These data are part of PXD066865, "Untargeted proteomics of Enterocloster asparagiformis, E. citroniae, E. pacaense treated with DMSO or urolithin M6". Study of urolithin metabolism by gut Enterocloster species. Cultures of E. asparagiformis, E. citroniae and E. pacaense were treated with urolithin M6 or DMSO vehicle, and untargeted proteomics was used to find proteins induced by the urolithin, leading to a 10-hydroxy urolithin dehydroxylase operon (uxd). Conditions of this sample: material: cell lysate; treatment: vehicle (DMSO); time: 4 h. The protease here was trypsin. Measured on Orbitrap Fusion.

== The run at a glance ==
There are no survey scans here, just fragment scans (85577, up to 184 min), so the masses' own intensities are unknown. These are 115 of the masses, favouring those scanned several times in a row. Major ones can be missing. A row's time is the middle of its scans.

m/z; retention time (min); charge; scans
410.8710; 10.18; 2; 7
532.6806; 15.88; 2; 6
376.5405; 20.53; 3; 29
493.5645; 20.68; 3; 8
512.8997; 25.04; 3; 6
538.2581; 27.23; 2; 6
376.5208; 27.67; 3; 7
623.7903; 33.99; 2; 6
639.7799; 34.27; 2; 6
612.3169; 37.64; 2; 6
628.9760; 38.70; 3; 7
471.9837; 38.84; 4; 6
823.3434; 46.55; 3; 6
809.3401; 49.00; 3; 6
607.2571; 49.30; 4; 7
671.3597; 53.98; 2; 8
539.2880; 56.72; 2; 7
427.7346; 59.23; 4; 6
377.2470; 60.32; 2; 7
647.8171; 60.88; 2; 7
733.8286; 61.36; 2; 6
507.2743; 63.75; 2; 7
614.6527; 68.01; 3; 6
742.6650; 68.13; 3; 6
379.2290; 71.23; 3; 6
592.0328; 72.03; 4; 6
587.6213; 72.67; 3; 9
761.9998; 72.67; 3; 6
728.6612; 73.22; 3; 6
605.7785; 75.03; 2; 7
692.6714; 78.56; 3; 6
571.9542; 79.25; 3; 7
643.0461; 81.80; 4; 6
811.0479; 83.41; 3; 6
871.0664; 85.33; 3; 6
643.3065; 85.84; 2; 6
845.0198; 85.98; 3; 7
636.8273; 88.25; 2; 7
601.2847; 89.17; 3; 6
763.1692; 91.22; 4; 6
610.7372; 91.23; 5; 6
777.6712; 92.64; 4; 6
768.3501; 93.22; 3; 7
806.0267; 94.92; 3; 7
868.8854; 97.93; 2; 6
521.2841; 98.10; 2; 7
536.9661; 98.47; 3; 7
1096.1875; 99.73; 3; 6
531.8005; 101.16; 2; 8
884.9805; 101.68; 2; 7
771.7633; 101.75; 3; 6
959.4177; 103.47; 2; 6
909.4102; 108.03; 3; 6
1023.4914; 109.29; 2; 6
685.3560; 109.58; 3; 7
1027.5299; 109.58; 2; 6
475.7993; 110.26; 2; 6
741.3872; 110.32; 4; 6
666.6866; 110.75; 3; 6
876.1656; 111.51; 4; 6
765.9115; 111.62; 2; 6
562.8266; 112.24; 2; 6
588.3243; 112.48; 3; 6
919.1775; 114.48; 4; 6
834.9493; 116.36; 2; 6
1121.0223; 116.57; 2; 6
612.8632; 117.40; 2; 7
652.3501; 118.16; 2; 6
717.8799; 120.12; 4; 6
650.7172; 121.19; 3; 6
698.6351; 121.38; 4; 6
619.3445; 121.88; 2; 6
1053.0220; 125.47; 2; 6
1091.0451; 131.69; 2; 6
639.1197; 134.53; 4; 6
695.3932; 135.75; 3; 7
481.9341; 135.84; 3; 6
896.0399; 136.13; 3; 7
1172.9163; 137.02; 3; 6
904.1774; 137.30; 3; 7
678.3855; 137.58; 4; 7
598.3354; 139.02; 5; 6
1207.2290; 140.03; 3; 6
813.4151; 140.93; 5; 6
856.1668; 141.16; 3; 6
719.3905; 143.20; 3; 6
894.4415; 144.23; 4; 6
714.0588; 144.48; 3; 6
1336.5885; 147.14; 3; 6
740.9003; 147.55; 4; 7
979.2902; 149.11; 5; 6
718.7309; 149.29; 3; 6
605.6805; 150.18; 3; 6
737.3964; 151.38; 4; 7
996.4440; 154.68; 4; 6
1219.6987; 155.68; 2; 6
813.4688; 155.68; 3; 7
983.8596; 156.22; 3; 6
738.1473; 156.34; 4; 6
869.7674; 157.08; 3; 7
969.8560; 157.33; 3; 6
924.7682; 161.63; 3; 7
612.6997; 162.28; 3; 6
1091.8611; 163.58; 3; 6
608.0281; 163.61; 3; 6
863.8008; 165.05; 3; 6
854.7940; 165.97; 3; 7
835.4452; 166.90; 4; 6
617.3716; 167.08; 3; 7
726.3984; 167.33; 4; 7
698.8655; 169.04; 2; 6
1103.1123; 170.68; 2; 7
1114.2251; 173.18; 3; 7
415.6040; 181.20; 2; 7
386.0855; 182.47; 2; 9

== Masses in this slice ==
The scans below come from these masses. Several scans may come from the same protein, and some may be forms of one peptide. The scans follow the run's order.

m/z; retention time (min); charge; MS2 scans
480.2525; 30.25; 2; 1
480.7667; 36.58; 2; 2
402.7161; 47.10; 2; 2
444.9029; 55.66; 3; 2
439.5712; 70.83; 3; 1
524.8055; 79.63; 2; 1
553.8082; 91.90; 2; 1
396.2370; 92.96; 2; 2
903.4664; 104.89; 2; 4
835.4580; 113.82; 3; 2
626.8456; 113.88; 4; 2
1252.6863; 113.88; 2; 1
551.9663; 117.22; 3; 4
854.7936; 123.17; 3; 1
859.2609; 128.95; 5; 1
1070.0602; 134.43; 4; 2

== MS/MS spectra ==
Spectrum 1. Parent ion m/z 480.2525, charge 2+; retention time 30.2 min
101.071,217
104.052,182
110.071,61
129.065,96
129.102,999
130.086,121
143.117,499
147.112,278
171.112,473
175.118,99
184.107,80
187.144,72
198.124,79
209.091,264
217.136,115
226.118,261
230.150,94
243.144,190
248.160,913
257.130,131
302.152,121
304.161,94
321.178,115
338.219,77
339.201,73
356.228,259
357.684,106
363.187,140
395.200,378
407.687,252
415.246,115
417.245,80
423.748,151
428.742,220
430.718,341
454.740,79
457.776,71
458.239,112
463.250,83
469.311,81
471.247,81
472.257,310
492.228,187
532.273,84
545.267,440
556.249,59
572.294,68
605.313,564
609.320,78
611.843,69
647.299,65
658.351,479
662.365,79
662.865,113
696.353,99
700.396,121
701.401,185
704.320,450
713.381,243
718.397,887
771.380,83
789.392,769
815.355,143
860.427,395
Assignment: VAMLSHSSK, probability 99%
Protein: Phosphate acetyltransferase (pta, A0ABV1D5M5, Enterocloster hominis)
Ions assigned: y1 (147.112), y3 (321.178), y4 (458.239), y5 (545.267), y6 (658.351), y7 (789.392), y7^2+ (395.200), y8 (860.427), y8^2+ (430.718), b2 (171.112), b3 (302.152), y1-18 (129.102), y1-17 (130.086), y7-18 (771.380), a2 (143.117), precursor-18^2+ (471.247), M immonium (104.052), H immonium (110.071)
Probable second peptide in the scan: NKLIEDTK [z=2] - b2 (243.144), y2 (248.160), b3 (356.228), y3 (363.187), b4 (469.311), y4 (492.228), y5 (605.313), b6 (713.381), y6 (718.397)

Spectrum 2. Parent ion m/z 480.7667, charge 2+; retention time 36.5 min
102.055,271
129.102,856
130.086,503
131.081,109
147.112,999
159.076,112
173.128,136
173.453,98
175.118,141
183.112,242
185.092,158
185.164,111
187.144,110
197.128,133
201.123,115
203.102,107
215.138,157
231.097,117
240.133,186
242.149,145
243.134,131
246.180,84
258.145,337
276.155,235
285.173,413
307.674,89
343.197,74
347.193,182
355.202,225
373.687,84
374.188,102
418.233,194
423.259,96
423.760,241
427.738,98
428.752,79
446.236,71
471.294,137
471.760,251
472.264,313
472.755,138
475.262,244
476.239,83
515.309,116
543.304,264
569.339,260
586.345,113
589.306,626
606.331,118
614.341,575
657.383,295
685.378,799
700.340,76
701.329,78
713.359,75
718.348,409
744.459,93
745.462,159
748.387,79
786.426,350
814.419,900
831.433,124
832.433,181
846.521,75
Assignment: RTWVAAEK, probability 99%
Protein: Phosphate acetyltransferase (pta, A0ABV1D5M5, Enterocloster hominis)
Ions assigned: y1 (147.112), y2 (276.155), y3 (347.193), y4 (418.233), b4 (543.304), b5 (614.341), b5^2+ (307.674), b6 (685.378), b6^2+ (343.197), b7 (814.419), y1-18 (129.102), y1-17 (130.086), y2-18 (258.145), a4 (515.309), a5 (586.345), a6 (657.383), a7 (786.426), precursor-18^2+ (471.760), E immonium (102.055)
Probable second peptide in the scan: GALENGGSVR [z=2] - y1 (175.118), b3 (242.149), y5 (475.262), y6 (589.306), y7 (718.348), y8 (831.433)

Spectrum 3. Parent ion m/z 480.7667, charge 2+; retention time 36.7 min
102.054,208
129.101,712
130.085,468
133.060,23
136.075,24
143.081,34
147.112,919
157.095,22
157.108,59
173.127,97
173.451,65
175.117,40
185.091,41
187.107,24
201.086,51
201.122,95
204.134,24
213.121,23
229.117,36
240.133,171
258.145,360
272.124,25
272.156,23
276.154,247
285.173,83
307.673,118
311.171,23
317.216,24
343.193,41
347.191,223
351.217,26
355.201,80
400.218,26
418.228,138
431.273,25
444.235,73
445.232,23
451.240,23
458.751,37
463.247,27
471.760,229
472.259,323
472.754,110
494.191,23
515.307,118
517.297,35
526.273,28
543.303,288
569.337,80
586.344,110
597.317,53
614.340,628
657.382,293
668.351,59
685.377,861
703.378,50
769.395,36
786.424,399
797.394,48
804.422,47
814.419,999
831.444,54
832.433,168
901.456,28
The same precursor as scan 2 and at about the same time. Shared peaks include that scan's b5^2+, b6, b6^2+, b7, y1, y2, y3 and y4.
Assignment: RTWVAAEK, probability 99%
Protein: Phosphate acetyltransferase (pta, A0ABV1D5M5, Enterocloster hominis)
Ions assigned: y1 (147.112), y2 (276.154), y3 (347.191), y4 (418.228), y5 (517.297), y6 (703.378), y7 (804.422), b3 (444.235), b4 (543.303), b4^2+ (272.156), b5 (614.340), b5^2+ (307.673), b6 (685.377), b6^2+ (343.193), b7 (814.419), y1-18 (129.101), y1-17 (130.085), y2-18 (258.145), y4-18 (400.218), b4-17 (526.273), b5-17 (597.317), b6-17 (668.351), b7-17 (797.394), a4 (515.307), a5 (586.344), a6 (657.382), a7 (786.424), precursor-18^2+ (471.760), internal AA (143.081), internal AE (201.086), internal AAE (272.124), E immonium (102.054)

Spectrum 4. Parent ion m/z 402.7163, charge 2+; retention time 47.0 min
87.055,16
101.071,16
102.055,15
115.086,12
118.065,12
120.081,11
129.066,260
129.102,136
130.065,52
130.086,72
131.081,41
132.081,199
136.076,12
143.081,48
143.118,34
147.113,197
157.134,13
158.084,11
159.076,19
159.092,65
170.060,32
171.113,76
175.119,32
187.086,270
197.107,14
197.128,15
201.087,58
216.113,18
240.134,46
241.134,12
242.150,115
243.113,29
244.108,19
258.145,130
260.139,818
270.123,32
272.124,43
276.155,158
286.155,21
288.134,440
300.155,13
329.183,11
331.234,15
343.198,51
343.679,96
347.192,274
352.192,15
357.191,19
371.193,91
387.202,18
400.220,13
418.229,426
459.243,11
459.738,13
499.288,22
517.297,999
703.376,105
Relative to scan 2, the neutral mass is about 156.10 Da lighter. Recurring here: that scan's y1, y2, y3 and y4. Moved by the same mass: scan 2's b4 to 387.202 (b3 here).
Assignment: TWVAAEK, probability 99%
Protein: Phosphate acetyltransferase (pta, A0ABV1D5M5, Enterocloster hominis)
Ions assigned: y1 (147.113), y2 (276.155), y3 (347.192), y4 (418.229), y5 (517.297), y6 (703.376), y6^2+ (352.192), b2 (288.134), b3 (387.202), y1-18 (129.102), y1-17 (130.086), y2-18 (258.145), y3-18 (329.183), y4-18 (400.220), y5-18 (499.288), y6-17^2+ (343.679), b2-18 (270.123), a2 (260.139), internal AA-28 (115.086), internal AA (143.081), internal VA-28 (143.118), internal VA (171.113), internal AE (201.087), internal VAA (242.150), internal AAE (272.124), internal WV (286.155), internal WVA (357.191), internal VAAE (371.193), E immonium (102.055), W immonium (159.092)

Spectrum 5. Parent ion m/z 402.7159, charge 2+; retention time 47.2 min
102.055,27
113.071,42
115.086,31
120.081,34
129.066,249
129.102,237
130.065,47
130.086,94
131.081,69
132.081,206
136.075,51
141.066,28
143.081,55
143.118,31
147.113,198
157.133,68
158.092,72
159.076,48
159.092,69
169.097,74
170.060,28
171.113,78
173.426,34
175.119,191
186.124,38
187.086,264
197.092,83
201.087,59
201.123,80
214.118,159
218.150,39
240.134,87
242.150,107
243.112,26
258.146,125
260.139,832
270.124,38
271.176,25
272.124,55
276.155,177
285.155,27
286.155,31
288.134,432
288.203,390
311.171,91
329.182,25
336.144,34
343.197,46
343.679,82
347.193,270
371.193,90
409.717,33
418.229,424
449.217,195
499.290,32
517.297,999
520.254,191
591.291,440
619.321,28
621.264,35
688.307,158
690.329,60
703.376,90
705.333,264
The same precursor as scan 4 and at about the same time. Recurring here: that scan's b2, y1, y2, y3, y4, y5 and y6.
Assignment: TWVAAEK, probability 99%
Protein: Phosphate acetyltransferase (pta, A0ABV1D5M5, Enterocloster hominis)
Ions assigned: y1 (147.113), y2 (276.155), y3 (347.193), y4 (418.229), y5 (517.297), y6 (703.376), b2 (288.134), y1-18 (129.102), y1-17 (130.086), y2-18 (258.146), y3-18 (329.182), y5-18 (499.290), y6-17^2+ (343.679), b2-18 (270.124), a2 (260.139), internal AA-28 (115.086), internal AA (143.081), internal VA-28 (143.118), internal VA (171.113), internal AE (201.087), internal VAA (242.150), internal AAE (272.124), internal WV (286.155), internal VAAE (371.193), E immonium (102.055), W immonium (159.092)

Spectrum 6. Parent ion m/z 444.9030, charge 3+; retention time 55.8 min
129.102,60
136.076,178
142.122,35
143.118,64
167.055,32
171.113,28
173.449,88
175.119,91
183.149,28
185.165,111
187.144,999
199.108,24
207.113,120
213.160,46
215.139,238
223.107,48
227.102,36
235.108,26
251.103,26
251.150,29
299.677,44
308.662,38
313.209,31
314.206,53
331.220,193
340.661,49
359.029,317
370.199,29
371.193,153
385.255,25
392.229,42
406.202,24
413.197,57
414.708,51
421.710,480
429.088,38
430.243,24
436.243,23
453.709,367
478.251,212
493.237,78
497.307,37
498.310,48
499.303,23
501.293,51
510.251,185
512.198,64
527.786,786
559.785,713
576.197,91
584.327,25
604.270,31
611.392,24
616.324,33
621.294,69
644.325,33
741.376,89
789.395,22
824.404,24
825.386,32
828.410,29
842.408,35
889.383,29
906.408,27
Assignment: TIVLPESM(+15.99)DRR, probability 99%
Protein: Phosphate acetyltransferase (pta, A0ABV1D5M5, Enterocloster hominis)
Ions assigned: y1 (175.119), y2 (331.220), y5^2+ (340.661), y7 (906.408), y7^2+ (453.709), y8^2+ (510.251), y9^2+ (559.785), y10^2+ (616.324), b2 (215.139), b3 (314.206), y2-18 (313.209), y5-64^2+ (308.662), y7-64 (842.408), y7-17 (889.383), y7-64^2+ (421.710), y8-64^2+ (478.251), y9-64^2+ (527.786), y10-64^2+ (584.327), a2 (187.144), internal IV-28 (185.165), internal PE-28 (199.108), internal IV (213.160), internal PE (227.102), internal PESM(+15.99)D (576.197)

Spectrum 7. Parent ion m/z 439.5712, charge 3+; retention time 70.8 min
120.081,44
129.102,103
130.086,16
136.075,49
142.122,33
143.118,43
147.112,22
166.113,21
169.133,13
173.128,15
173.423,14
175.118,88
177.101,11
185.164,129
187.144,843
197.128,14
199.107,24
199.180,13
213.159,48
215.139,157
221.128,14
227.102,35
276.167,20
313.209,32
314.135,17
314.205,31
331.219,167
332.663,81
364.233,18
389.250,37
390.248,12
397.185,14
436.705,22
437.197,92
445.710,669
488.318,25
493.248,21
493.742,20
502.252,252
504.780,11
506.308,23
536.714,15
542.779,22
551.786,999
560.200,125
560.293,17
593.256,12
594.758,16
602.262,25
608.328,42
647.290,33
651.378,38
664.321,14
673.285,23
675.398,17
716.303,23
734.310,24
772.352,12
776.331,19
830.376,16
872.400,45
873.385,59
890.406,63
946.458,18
Relative to scan 6, this peptide measures about 16.00 Da lighter. The peaks in common include scan 6's b2, b3, y1 and y2. Moved by the same mass, divided by the ion's charge: scan 6's y5^2+ to 332.663, y7 to 890.406, y7^2+ to 445.710, y8^2+ to 502.252, y9^2+ to 551.786.
Assignment: TIVLPESMDRR, probability 99%
Protein: Phosphate acetyltransferase (pta, A0ABV1D5M5, Enterocloster hominis)
Ions assigned: y1 (175.118), y2 (331.219), y2^2+ (166.113), y5 (664.321), y5^2+ (332.663), y6^2+ (397.185), y7 (890.406), y7^2+ (445.710), y8^2+ (502.252), y9^2+ (551.786), y10^2+ (608.328), b2 (215.139), b3 (314.205), y2-18 (313.209), y5-17 (647.290), y6-17 (776.331), y7-18 (872.400), y7-17 (873.385), y7-18^2+ (436.705), y7-17^2+ (437.197), y8-18^2+ (493.248), y8-17^2+ (493.742), y9-18^2+ (542.779), b2-18 (197.128), a2 (187.144), internal IV-28 (185.164), internal PE-28 (199.107), internal IV (213.159), internal PE (227.102), internal PES (314.135), internal PESMD (560.200), internal PESMDR (716.303)

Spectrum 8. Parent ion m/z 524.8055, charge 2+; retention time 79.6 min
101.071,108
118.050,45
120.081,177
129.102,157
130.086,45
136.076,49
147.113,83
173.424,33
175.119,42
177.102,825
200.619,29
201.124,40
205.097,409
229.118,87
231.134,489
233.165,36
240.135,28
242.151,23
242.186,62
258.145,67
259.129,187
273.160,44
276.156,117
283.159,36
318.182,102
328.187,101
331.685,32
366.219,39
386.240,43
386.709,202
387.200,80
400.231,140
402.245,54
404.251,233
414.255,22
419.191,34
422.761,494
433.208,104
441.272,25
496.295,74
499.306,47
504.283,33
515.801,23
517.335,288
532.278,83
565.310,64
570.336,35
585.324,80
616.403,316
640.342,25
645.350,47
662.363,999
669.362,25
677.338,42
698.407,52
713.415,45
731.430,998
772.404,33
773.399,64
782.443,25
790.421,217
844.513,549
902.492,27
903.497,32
Assignment: GFIDVIKEK, probability 99%
Protein: Phosphate acetyltransferase (pta, A0ABV1D5M5, Enterocloster hominis)
Ions assigned: y1 (147.113), y2 (276.156), y3 (404.251), y4 (517.335), y5 (616.403), y6 (731.430), y6^2+ (366.219), y7 (844.513), y7^2+ (422.761), y8^2+ (496.295), b2 (205.097), b3 (318.182), b4 (433.208), b5 (532.278), b8 (902.492), y1-18 (129.102), y1-17 (130.086), y2-18 (258.145), y2-17 (259.129), y3-18 (386.240), y6-18 (713.415), a2 (177.102), a5 (504.283), precursor-18^2+ (515.801), internal ID-28 (201.124), internal ID (229.118), internal IK (242.186), internal IDV (328.187), internal IDVI (441.272), F immonium (120.081)

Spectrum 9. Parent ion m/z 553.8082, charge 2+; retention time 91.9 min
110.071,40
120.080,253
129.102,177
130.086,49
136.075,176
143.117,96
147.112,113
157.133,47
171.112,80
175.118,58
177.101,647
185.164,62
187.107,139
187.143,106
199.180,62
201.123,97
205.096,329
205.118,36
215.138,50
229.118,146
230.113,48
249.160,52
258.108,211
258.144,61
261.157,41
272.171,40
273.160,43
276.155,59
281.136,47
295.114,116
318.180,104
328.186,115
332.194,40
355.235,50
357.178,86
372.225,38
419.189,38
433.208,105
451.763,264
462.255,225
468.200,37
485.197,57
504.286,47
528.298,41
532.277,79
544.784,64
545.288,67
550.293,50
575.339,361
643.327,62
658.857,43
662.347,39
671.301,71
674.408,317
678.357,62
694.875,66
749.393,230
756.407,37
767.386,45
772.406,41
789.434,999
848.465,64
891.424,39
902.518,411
Against scan 8, the neutral mass is about 58.01 Da heavier. Shared peaks include scan 8's b2, b3, b4, b5, y1 and y2. Shifted by that mass: scan 8's y3 to 462.255, y4 to 575.339, y5 to 674.408, y6 to 789.434, y7 to 902.518.
Assignment: GFIDVIK(+58.01)EK, probability 75%
Protein: Phosphate acetyltransferase (pta, A0ABV1D5M5, Enterocloster hominis), if the peptide is right
Ions assigned: y1 (147.112), y2 (276.155), y3 (462.255), y4 (575.339), y5 (674.408), y6 (789.434), y7 (902.518), y7^2+ (451.763), b2 (205.096), b3 (318.180), b4 (433.208), b5 (532.277), y1-18 (129.102), y1-17 (130.086), y2-18 (258.144), y6-17 (772.406), a2 (177.101), internal ID-28 (201.123), internal ID (229.118), internal IDV (328.186), F immonium (120.080)

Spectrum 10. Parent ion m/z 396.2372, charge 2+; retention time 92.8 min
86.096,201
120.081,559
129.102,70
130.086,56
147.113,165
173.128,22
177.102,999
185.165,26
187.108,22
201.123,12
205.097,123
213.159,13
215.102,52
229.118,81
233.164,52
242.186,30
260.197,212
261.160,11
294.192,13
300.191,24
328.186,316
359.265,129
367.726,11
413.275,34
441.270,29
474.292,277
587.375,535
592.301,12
Against scan 8, this peptide measures about 257.14 Da lighter. The peaks in common include scan 8's b2 and y1. Moved by the same mass, divided by the ion's charge: scan 8's y4 to 260.197 (y2 here), y5 to 359.265 (y3 here), y6 to 474.292 (y4 here), y7 to 587.375 (y5 here), y7^2+ to 294.192 (y5^2+ here).
Assignment: GFIDVIK, probability 99%
Protein: Phosphate acetyltransferase (pta, A0ABV1D5M5, Enterocloster hominis)
Ions assigned: y1 (147.113), y2 (260.197), y3 (359.265), y4 (474.292), y5 (587.375), y5^2+ (294.192), y6^2+ (367.726), b2 (205.097), y1-18 (129.102), y1-17 (130.086), y2-18 (242.186), a2 (177.102), internal VI-28 (185.165), internal DV-28 (187.108), internal ID-28 (201.123), internal VI (213.159), internal DV (215.102), internal ID (229.118), internal FI-28 (233.164), internal FI (261.160), internal IDV (328.186), internal IDVI (441.270), L/I immonium (86.096), F immonium (120.081)

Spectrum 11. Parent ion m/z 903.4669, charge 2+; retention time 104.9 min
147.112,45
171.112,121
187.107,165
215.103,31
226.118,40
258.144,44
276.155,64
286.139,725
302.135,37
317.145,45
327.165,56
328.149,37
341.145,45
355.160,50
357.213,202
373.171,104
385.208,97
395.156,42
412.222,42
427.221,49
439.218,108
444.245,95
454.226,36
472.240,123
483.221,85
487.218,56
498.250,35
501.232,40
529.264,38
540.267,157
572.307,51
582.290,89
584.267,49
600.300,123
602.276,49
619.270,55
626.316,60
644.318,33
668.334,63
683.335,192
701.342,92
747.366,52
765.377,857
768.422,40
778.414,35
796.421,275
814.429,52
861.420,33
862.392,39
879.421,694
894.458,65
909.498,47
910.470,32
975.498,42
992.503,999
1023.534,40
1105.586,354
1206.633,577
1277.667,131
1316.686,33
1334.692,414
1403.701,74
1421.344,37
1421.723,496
Assignment: GLDVSGATIINPQTYEK, probability 99%
Protein: Phosphate acetyltransferase (pta, A0ABV1D5M5, Enterocloster hominis)
Ions assigned: y1 (147.112), y2 (276.155), y3 (439.218), y4 (540.267), y6 (765.377), y7 (879.421), y8 (992.503), y9 (1105.586), y10 (1206.633), y11 (1277.667), y12 (1334.692), y13 (1421.723), b2 (171.112), b3 (286.139), b4 (385.208), b5 (472.240), b6 (529.264), b7 (600.300), b8 (701.342), b9 (814.429), y6-18 (747.366), y7-17 (862.392), y12-18 (1316.686), b5-18 (454.226), b7-18 (582.290), b8-18 (683.335), b9-18 (796.421), b10-18 (909.498), a3 (258.144), a4 (357.213), a5 (444.245), precursor-18^2+ (894.458), internal VS (187.107), internal DV (215.103), internal PQ (226.118), internal DVS (302.135), internal SGAT (317.145), internal PQT (327.165), internal PQTYE (619.270)

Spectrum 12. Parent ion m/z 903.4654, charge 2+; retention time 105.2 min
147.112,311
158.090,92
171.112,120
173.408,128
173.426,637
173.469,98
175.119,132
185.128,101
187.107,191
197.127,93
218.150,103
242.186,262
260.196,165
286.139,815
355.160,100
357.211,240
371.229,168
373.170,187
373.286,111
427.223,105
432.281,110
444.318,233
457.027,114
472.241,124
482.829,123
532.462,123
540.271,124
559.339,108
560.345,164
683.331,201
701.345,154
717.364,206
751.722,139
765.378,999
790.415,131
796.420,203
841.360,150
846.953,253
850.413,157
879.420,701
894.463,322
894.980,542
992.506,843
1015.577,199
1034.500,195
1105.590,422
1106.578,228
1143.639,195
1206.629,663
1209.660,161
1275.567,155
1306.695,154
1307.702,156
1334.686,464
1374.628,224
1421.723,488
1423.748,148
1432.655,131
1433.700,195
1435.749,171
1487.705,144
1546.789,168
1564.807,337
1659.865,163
The same precursor as scan 11 and at about the same time. Recurring here: scan 11's y4, y6, y7, y8, y9, y10, y12 and y13.
Assignment: GLDVSGATIINPQTYEK, probability 99%
Protein: Phosphate acetyltransferase (pta, A0ABV1D5M5, Enterocloster hominis)
Ions assigned: y1 (147.112), y4 (540.271), y6 (765.378), y7 (879.420), y8 (992.506), y9 (1105.590), y10 (1206.629), y12 (1334.686), y13 (1421.723), b2 (171.112), b3 (286.139), b5 (472.241), b8 (701.345), b8-18 (683.331), b9-18 (796.420), precursor-18^2+ (894.463), internal VS (187.107)

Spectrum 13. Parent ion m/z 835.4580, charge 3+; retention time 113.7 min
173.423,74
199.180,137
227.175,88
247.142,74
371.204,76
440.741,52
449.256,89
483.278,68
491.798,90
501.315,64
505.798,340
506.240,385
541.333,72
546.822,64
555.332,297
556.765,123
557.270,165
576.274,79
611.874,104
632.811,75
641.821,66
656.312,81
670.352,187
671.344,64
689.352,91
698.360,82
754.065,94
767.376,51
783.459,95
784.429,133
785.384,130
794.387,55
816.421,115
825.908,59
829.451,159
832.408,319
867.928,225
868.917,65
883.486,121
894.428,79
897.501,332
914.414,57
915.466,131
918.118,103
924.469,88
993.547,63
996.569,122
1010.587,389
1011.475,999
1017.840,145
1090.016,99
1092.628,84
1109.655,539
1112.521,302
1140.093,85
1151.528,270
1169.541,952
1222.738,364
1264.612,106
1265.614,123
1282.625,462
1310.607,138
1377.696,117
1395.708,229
Assignment: ILKEDLANLVIIGTPEDIGEHSK, probability 99%
Protein: Phosphate acetyltransferase (pta, A0ABV1D5M5, Enterocloster hominis)
Ions assigned: y3 (371.204), y5 (557.270), y6 (670.352), y7 (785.384), y8 (914.414), y9 (1011.475), y9^2+ (506.240), y10 (1112.521), y10^2+ (556.765), y11 (1169.541), y12 (1282.625), y12^2+ (641.821), y13 (1395.708), y13^2+ (698.360), b2 (227.175), b7 (783.459), b8 (897.501), b8^2+ (449.256), b9 (1010.587), b9^2+ (505.798), b10 (1109.655), b10^2+ (555.332), b11 (1222.738), b11^2+ (611.874), y11-18 (1151.528), y11-18^2+ (576.274), y12-18 (1264.612), y12-18^2+ (632.811), y13-18 (1377.696), y13-18^2+ (689.352), b8-17^2+ (440.741), b10-17 (1092.628), b10-17^2+ (546.822), a2 (199.180), precursor-18^3+ (829.451), y12-18 iso1 (1265.614)

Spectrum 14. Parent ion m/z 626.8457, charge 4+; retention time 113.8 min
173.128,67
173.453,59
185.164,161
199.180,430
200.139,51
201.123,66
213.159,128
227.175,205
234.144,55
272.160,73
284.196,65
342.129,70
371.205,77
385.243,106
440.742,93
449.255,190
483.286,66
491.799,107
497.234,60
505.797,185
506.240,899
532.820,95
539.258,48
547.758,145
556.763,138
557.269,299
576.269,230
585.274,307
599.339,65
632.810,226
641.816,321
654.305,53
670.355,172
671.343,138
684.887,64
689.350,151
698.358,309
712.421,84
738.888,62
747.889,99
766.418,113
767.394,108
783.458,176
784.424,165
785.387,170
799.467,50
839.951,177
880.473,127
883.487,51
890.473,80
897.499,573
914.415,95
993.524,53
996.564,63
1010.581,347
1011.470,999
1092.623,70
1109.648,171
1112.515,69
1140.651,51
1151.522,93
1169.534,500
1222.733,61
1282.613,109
Same neutral mass as scan 13, in a different charge state and at about the same time. Shared peaks include scan 13's y9, y9^2+, y10, y10^2+, y11, y12, y12^2+ and y13^2+.
Assignment: ILKEDLANLVIIGTPEDIGEHSK, probability 99%
Protein: Phosphate acetyltransferase (pta, A0ABV1D5M5, Enterocloster hominis)
Ions assigned: y2 (234.144), y3 (371.205), y5 (557.269), y6 (670.355), y7 (785.387), y8 (914.415), y9 (1011.470), y9^2+ (506.240), y10 (1112.515), y10^2+ (556.763), y11 (1169.534), y11^2+ (585.274), y12 (1282.613), y12^2+ (641.816), y13^2+ (698.358), y14^2+ (747.889), b2 (227.175), b5 (599.339), b6 (712.421), b7 (783.458), b8 (897.499), b8^2+ (449.255), b9 (1010.581), b9^2+ (505.797), b10 (1109.648), b11 (1222.733), y5-18 (539.258), y9-18^2+ (497.234), y10-18^2+ (547.758), y11-18 (1151.522), y11-18^2+ (576.269), y12-18^2+ (632.810), y13-18^2+ (689.350), y14-18^2+ (738.888), b8-17 (880.473), b8-17^2+ (440.742), b10-17 (1092.623), a2 (199.180), internal LV-28 (185.164), internal LV (213.159), internal IGT (272.160), internal IIG (284.196), internal PED (342.129), internal IIGT (385.243)

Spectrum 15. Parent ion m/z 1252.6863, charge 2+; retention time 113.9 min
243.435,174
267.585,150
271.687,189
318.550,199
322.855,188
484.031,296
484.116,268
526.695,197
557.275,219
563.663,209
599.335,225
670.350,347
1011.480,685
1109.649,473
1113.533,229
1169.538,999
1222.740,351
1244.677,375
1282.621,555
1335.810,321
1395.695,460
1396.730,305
Same neutral mass as scan 14, in a different charge state and at about the same time. Shared peaks include scan 14's b5, b10, b11, y5, y6, y9, y11 and y12.
Assignment: ILKEDLANLVIIGTPEDIGEHSK, probability 90%
Protein: Phosphate acetyltransferase (pta, A0ABV1D5M5, Enterocloster hominis)
Ions assigned: y5 (557.275), y6 (670.350), y9 (1011.480), y11 (1169.538), y12 (1282.621), y13 (1395.695), b5 (599.335), b10 (1109.649), b11 (1222.740), b12 (1335.810)

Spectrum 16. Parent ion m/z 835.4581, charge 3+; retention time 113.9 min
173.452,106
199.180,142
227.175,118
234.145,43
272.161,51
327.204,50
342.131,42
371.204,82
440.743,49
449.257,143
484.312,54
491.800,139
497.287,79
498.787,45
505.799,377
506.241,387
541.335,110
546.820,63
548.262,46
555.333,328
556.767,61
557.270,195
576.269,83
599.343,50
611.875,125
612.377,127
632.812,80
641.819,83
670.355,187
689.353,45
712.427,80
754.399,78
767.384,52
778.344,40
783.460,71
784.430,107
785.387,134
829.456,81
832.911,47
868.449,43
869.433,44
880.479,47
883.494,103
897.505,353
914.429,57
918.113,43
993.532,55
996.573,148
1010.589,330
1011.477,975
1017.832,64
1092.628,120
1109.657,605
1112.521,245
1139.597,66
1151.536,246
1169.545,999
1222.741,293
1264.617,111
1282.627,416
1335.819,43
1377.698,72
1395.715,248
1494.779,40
The same precursor as scan 13 and at about the same time. The peaks in common include scan 13's y9, y9^2+, y10, y10^2+, y11, y12, y12^2+ and y13.
Assignment: ILKEDLANLVIIGTPEDIGEHSK, probability 99%
Protein: Phosphate acetyltransferase (pta, A0ABV1D5M5, Enterocloster hominis)
Ions assigned: y2 (234.145), y3 (371.204), y5 (557.270), y6 (670.355), y7 (785.387), y8 (914.429), y9 (1011.477), y9^2+ (506.241), y10 (1112.521), y10^2+ (556.767), y11 (1169.545), y12 (1282.627), y12^2+ (641.819), y13 (1395.715), y14 (1494.779), y21^2+ (1139.597), b2 (227.175), b4 (484.312), b5 (599.343), b6 (712.427), b7 (783.460), b8 (897.505), b8^2+ (449.257), b9 (1010.589), b9^2+ (505.799), b10 (1109.657), b10^2+ (555.333), b11 (1222.741), b11^2+ (611.875), b12 (1335.819), y11-18 (1151.536), y11-18^2+ (576.269), y12-18 (1264.617), y12-18^2+ (632.812), y13-18 (1377.698), y13-18^2+ (689.353), b8-17 (880.479), b8-17^2+ (440.743), b9-17^2+ (497.287), b10-17 (1092.628), b10-17^2+ (546.820), a2 (199.180), precursor-18^3+ (829.456), internal IGT (272.161), internal NLV (327.204), internal PED (342.131), b11^2+ iso1 (612.377)

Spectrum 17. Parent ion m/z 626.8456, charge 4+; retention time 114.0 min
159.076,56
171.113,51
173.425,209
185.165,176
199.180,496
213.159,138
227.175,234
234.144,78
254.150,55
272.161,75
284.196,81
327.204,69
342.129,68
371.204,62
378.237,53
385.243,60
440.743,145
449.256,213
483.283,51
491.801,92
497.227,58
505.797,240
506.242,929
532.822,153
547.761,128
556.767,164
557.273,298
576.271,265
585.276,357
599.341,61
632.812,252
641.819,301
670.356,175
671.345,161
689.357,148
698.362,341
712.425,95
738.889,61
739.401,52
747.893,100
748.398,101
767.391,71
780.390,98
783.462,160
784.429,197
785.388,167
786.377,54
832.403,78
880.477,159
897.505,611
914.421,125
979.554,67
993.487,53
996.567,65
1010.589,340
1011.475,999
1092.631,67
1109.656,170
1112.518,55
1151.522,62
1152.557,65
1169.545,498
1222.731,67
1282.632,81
The same precursor as scan 14 and at about the same time. The peaks in common include scan 14's y10, y10^2+, y11, y11^2+, y12, y12^2+, y13^2+ and y14^2+.
Assignment: ILKEDLANLVIIGTPEDIGEHSK, probability 99%
Protein: Phosphate acetyltransferase (pta, A0ABV1D5M5, Enterocloster hominis)
Ions assigned: y2 (234.144), y3 (371.204), y5 (557.273), y6 (670.356), y7 (785.388), y8 (914.421), y9 (1011.475), y9^2+ (506.242), y10 (1112.518), y10^2+ (556.767), y11 (1169.545), y11^2+ (585.276), y12 (1282.632), y12^2+ (641.819), y13^2+ (698.362), y14^2+ (747.893), b2 (227.175), b5 (599.341), b6 (712.425), b7 (783.462), b8 (897.505), b8^2+ (449.256), b9 (1010.589), b9^2+ (505.797), b10 (1109.656), b11 (1222.731), y10-18^2+ (547.761), y11-18 (1151.522), y11-18^2+ (576.271), y12-18^2+ (632.812), y13-18^2+ (689.357), y14-18^2+ (738.889), b8-17 (880.477), b8-17^2+ (440.743), b10-17 (1092.631), a2 (199.180), internal GT (159.076), internal IG (171.113), internal LV-28 (185.165), internal LV (213.159), internal IGT-18 (254.150), internal IGT (272.161), internal IIG (284.196), internal NLV (327.204), internal PED (342.129), internal IIGT (385.243), y14^2+ iso1 (748.398)

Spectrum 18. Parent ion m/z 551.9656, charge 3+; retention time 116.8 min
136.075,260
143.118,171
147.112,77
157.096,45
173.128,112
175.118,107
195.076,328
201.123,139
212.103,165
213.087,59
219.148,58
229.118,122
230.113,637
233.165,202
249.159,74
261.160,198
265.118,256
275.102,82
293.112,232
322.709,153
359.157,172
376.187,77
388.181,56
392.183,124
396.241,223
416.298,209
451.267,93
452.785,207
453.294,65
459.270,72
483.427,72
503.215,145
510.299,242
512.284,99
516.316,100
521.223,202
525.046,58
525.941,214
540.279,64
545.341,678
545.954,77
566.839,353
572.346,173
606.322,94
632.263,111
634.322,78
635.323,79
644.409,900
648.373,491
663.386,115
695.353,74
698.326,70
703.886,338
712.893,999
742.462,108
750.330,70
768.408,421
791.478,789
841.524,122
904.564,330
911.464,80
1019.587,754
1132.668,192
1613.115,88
Assignment: TQEYIDLFVELRK, probability 99%
Protein: Phosphate acetyltransferase (pta, A0ABV1D5M5, Enterocloster hominis)
Ions assigned: y1 (147.112), y3 (416.298), y4 (545.341), y5 (644.409), y5^2+ (322.709), y6 (791.478), y6^2+ (396.241), y7 (904.564), y7^2+ (452.785), y8 (1019.587), y8^2+ (510.299), y9 (1132.668), y9^2+ (566.839), y10^2+ (648.373), y11^2+ (712.893), b2 (230.113), b3 (359.157), b6 (750.330), y11-18^2+ (703.886), y12-17^2+ (768.408), b2-18 (212.103), b2-17 (213.087), internal ID-28 (201.123), internal ID (229.118), internal LF-28 (233.165), internal LF (261.160), internal EY-28 (265.118), internal EY-18 (275.102), internal EY (293.112), internal DLF (376.187), internal YID (392.183), internal EYID (521.223), Y immonium (136.075)

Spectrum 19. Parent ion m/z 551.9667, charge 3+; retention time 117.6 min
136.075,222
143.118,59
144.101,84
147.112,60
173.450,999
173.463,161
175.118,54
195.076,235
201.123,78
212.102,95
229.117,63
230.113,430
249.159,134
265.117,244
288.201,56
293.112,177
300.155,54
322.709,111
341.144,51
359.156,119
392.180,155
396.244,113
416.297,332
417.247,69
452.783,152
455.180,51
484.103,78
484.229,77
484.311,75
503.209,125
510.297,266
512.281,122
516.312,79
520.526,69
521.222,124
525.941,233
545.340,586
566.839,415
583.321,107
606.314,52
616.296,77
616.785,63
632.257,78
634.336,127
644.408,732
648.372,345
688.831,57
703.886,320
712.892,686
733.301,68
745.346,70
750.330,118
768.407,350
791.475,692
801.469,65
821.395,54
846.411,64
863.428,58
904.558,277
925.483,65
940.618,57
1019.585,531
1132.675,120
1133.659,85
Same precursor as scan 18. The peaks in common include that scan's y7, y7^2+, y8, y8^2+, y9, y9^2+, y10^2+ and y11^2+.
Assignment: TQEYIDLFVELRK, probability 99%
Protein: Phosphate acetyltransferase (pta, A0ABV1D5M5, Enterocloster hominis)
Ions assigned: y1 (147.112), y3 (416.297), y4 (545.340), y5 (644.408), y5^2+ (322.709), y6 (791.475), y6^2+ (396.244), y7 (904.558), y7^2+ (452.783), y8 (1019.585), y8^2+ (510.297), y9 (1132.675), y9^2+ (566.839), y10^2+ (648.372), y11^2+ (712.892), b2 (230.113), b3 (359.156), b6 (750.330), y11-18^2+ (703.886), y12-17^2+ (768.407), b2-18 (212.102), b3-18 (341.144), b6-17 (733.301), internal ID-28 (201.123), internal ID (229.117), internal EY-28 (265.117), internal EY (293.112), internal YID (392.180), internal EYID (521.222), Y immonium (136.075)

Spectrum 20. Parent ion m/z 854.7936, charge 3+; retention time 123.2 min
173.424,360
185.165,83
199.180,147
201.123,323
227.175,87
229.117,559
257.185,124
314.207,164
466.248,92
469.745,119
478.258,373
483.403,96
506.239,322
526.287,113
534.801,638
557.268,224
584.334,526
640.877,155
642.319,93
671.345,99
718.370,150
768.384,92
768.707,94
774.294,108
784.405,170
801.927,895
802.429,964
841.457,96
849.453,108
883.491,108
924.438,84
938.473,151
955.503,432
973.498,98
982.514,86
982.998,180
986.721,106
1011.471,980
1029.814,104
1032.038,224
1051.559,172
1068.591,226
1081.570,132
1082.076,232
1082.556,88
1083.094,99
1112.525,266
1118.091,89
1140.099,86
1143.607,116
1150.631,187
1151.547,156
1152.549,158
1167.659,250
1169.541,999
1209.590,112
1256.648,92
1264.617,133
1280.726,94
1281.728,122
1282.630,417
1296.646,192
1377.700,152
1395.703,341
Assignment: ILK(+58.01)EDLANLVIIGTPEDIGEHSK, probability 30%
Protein: Phosphate acetyltransferase (pta, A0ABV1D5M5, Enterocloster hominis), if the peptide is right
Ions assigned: y5 (557.268), y9 (1011.471), y9^2+ (506.239), y10 (1112.525), y11 (1169.541), y12 (1282.630), y13 (1395.703), b2 (227.175), b7 (841.457), b8 (955.503), b8^2+ (478.258), b9 (1068.591), b9^2+ (534.801), b10 (1167.659), b10^2+ (584.334), b11 (1280.726), b11^2+ (640.877), y11-18 (1151.547), y12-18 (1264.617), y13-18 (1377.700), b8-17 (938.473), b8-17^2+ (469.745), b9-17 (1051.559), b9-17^2+ (526.287), b10-17 (1150.631), a2 (199.180), internal DL-28 (201.123), internal DL (229.117), y11-18 iso1 (1152.549), b11 iso1 (1281.728)

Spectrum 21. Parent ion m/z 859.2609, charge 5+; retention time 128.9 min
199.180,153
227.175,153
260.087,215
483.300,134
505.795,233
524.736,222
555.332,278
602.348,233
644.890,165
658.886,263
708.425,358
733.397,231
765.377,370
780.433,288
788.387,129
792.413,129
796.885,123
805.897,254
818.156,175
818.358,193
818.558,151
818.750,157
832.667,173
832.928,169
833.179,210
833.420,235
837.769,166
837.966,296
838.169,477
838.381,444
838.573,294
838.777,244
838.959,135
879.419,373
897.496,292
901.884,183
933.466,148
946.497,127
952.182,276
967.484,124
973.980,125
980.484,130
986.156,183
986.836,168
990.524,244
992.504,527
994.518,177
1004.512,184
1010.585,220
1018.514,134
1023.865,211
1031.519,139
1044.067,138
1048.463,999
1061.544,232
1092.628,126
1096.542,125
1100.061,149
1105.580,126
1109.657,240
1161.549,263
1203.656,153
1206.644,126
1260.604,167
Assignment: ILKEDLANLVIIGTPEDIGEHSKGLDVSGATIINPQTYEK as its M+1 isotope, probability 90%
Protein: Phosphate acetyltransferase (pta, A0ABV1D5M5, Enterocloster hominis)
Ions assigned: y6 (765.377), y7 (879.419), y8 (992.504), y9 (1105.580), y10 (1206.644), y26^3+ (933.466), y28^3+ (986.156), y30^3+ (1061.544), b2 (227.175), b8 (897.496), b9 (1010.585), b9^2+ (505.795), b10 (1109.657), b10^2+ (555.332), b10-17 (1092.628), a2 (199.180)

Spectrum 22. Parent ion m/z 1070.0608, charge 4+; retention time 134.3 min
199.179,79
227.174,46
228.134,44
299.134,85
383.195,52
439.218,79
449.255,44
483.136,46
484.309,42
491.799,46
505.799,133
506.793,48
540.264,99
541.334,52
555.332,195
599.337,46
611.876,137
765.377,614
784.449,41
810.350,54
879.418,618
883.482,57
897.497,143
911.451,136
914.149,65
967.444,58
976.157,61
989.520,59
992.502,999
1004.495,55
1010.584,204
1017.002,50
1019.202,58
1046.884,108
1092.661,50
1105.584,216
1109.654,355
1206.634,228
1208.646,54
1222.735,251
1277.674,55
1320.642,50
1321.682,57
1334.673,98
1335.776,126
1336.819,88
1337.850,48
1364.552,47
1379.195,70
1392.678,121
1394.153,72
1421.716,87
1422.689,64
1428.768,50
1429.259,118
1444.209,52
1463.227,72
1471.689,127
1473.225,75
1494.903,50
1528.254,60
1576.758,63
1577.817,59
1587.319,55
Compared with scan 11, this peptide measures about 2471.29 Da heavier. The peaks in common include scan 11's y6, y7, y8, y9, y10, y11, y12 and y13.
Assignment: ILKEDLANLVIIGTPEDIGEHSNGLDVSGATIINPQTYEK, probability 99%
Protein: a variant or close relative of Phosphate acetyltransferase (pta, A0ABV1D5M5, Enterocloster hominis)
Ions assigned: y3 (439.218), y4 (540.264), y6 (765.377), y6^2+ (383.195), y7 (879.418), y8 (992.502), y9 (1105.584), y10 (1206.634), y11 (1277.674), y12 (1334.673), y13 (1421.716), y26^2+ (1392.678), y28^2+ (1471.689), y29^2+ (1528.254), b2 (227.174), b4 (484.309), b5 (599.337), b8 (897.497), b8^2+ (449.255), b9 (1010.584), b9^2+ (505.799), b10 (1109.654), b10^2+ (555.332), b11 (1222.735), b11^2+ (611.876), b25^2+ (1321.682), b26^2+ (1379.195), b27^2+ (1428.768), b31-18^2+ (1577.817), a2 (199.179), internal NL (228.134), b27^2+ iso1 (1429.259)

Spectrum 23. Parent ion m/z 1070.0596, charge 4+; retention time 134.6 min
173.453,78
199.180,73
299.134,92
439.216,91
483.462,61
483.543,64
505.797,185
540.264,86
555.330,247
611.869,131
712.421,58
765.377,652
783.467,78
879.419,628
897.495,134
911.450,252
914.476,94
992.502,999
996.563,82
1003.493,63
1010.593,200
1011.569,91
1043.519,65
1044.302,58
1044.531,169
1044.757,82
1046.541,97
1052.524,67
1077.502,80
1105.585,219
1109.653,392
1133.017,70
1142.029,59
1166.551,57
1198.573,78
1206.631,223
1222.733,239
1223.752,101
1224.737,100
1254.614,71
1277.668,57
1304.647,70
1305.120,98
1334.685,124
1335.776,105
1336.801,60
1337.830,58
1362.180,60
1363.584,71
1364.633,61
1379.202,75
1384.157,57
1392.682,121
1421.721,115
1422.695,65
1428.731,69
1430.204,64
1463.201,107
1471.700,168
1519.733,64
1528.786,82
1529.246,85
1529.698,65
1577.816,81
The same precursor as scan 22 and at about the same time. Recurring here: that scan's y8, y9, y10, y11, y12, y13, y26^2+ and y28^2+.
Assignment: ILKEDLANLVIIGTPEDIGEHSNGLDVSGATIINPQTYEK, probability 90%
Protein: a variant or close relative of Phosphate acetyltransferase (pta, A0ABV1D5M5, Enterocloster hominis)
Ions assigned: y3 (439.216), y4 (540.264), y6 (765.377), y7 (879.419), y8 (992.502), y9 (1105.585), y10 (1206.631), y11 (1277.668), y12 (1334.685), y13 (1421.721), y26^2+ (1392.682), y28^2+ (1471.700), b6 (712.421), b7 (783.467), b8 (897.495), b9 (1010.593), b9^2+ (505.797), b10 (1109.653), b10^2+ (555.330), b11 (1222.733), b11^2+ (611.869), b26^2+ (1379.202), b27^2+ (1428.731), y26-17^2+ (1384.157), y28-17^2+ (1463.201), y29-17^2+ (1519.733), b31-18^2+ (1577.816), a2 (199.180)

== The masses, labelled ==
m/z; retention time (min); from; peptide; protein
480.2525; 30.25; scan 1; VAMLSHSSK; pta
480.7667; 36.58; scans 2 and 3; RTWVAAEK; pta
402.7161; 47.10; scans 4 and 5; TWVAAEK; pta
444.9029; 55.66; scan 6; TIVLPESM(+15.99)DRR; pta
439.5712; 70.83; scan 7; TIVLPESMDRR; pta
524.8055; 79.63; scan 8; GFIDVIKEK; pta
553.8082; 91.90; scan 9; GFIDVIK(+58.01)EK (uncertain); pta, if the peptide is right
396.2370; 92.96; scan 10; GFIDVIK; pta
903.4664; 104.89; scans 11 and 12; GLDVSGATIINPQTYEK; pta
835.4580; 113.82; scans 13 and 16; ILKEDLANLVIIGTPEDIGEHSK; pta
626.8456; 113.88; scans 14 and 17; ILKEDLANLVIIGTPEDIGEHSK; pta
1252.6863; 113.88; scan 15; ILKEDLANLVIIGTPEDIGEHSK; pta
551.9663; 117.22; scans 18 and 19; TQEYIDLFVELRK; pta
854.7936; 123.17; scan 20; ILK(+58.01)EDLANLVIIGTPEDIGEHSK (only a guess); pta, if the peptide is right
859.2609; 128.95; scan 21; ILKEDLANLVIIGTPEDIGEHSKGLDVSGATIINPQTYEK as its M+1 isotope; pta
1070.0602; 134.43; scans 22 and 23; ILKEDLANLVIIGTPEDIGEHSNGLDVSGATIINPQTYEK; a variant or close relative of pta

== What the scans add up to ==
- Scans 1, 2, 3, 4, 5, 6, 7, 8, 10, 11, 12, 13, 14, 15, 16, 17, 18, 19, 21, 22 and 23: 11 peptides of Phosphate acetyltransferase (pta, A0ABV1D5M5, Enterocloster hominis) or of its close relatives. Scans 9 and 20 may belong here too.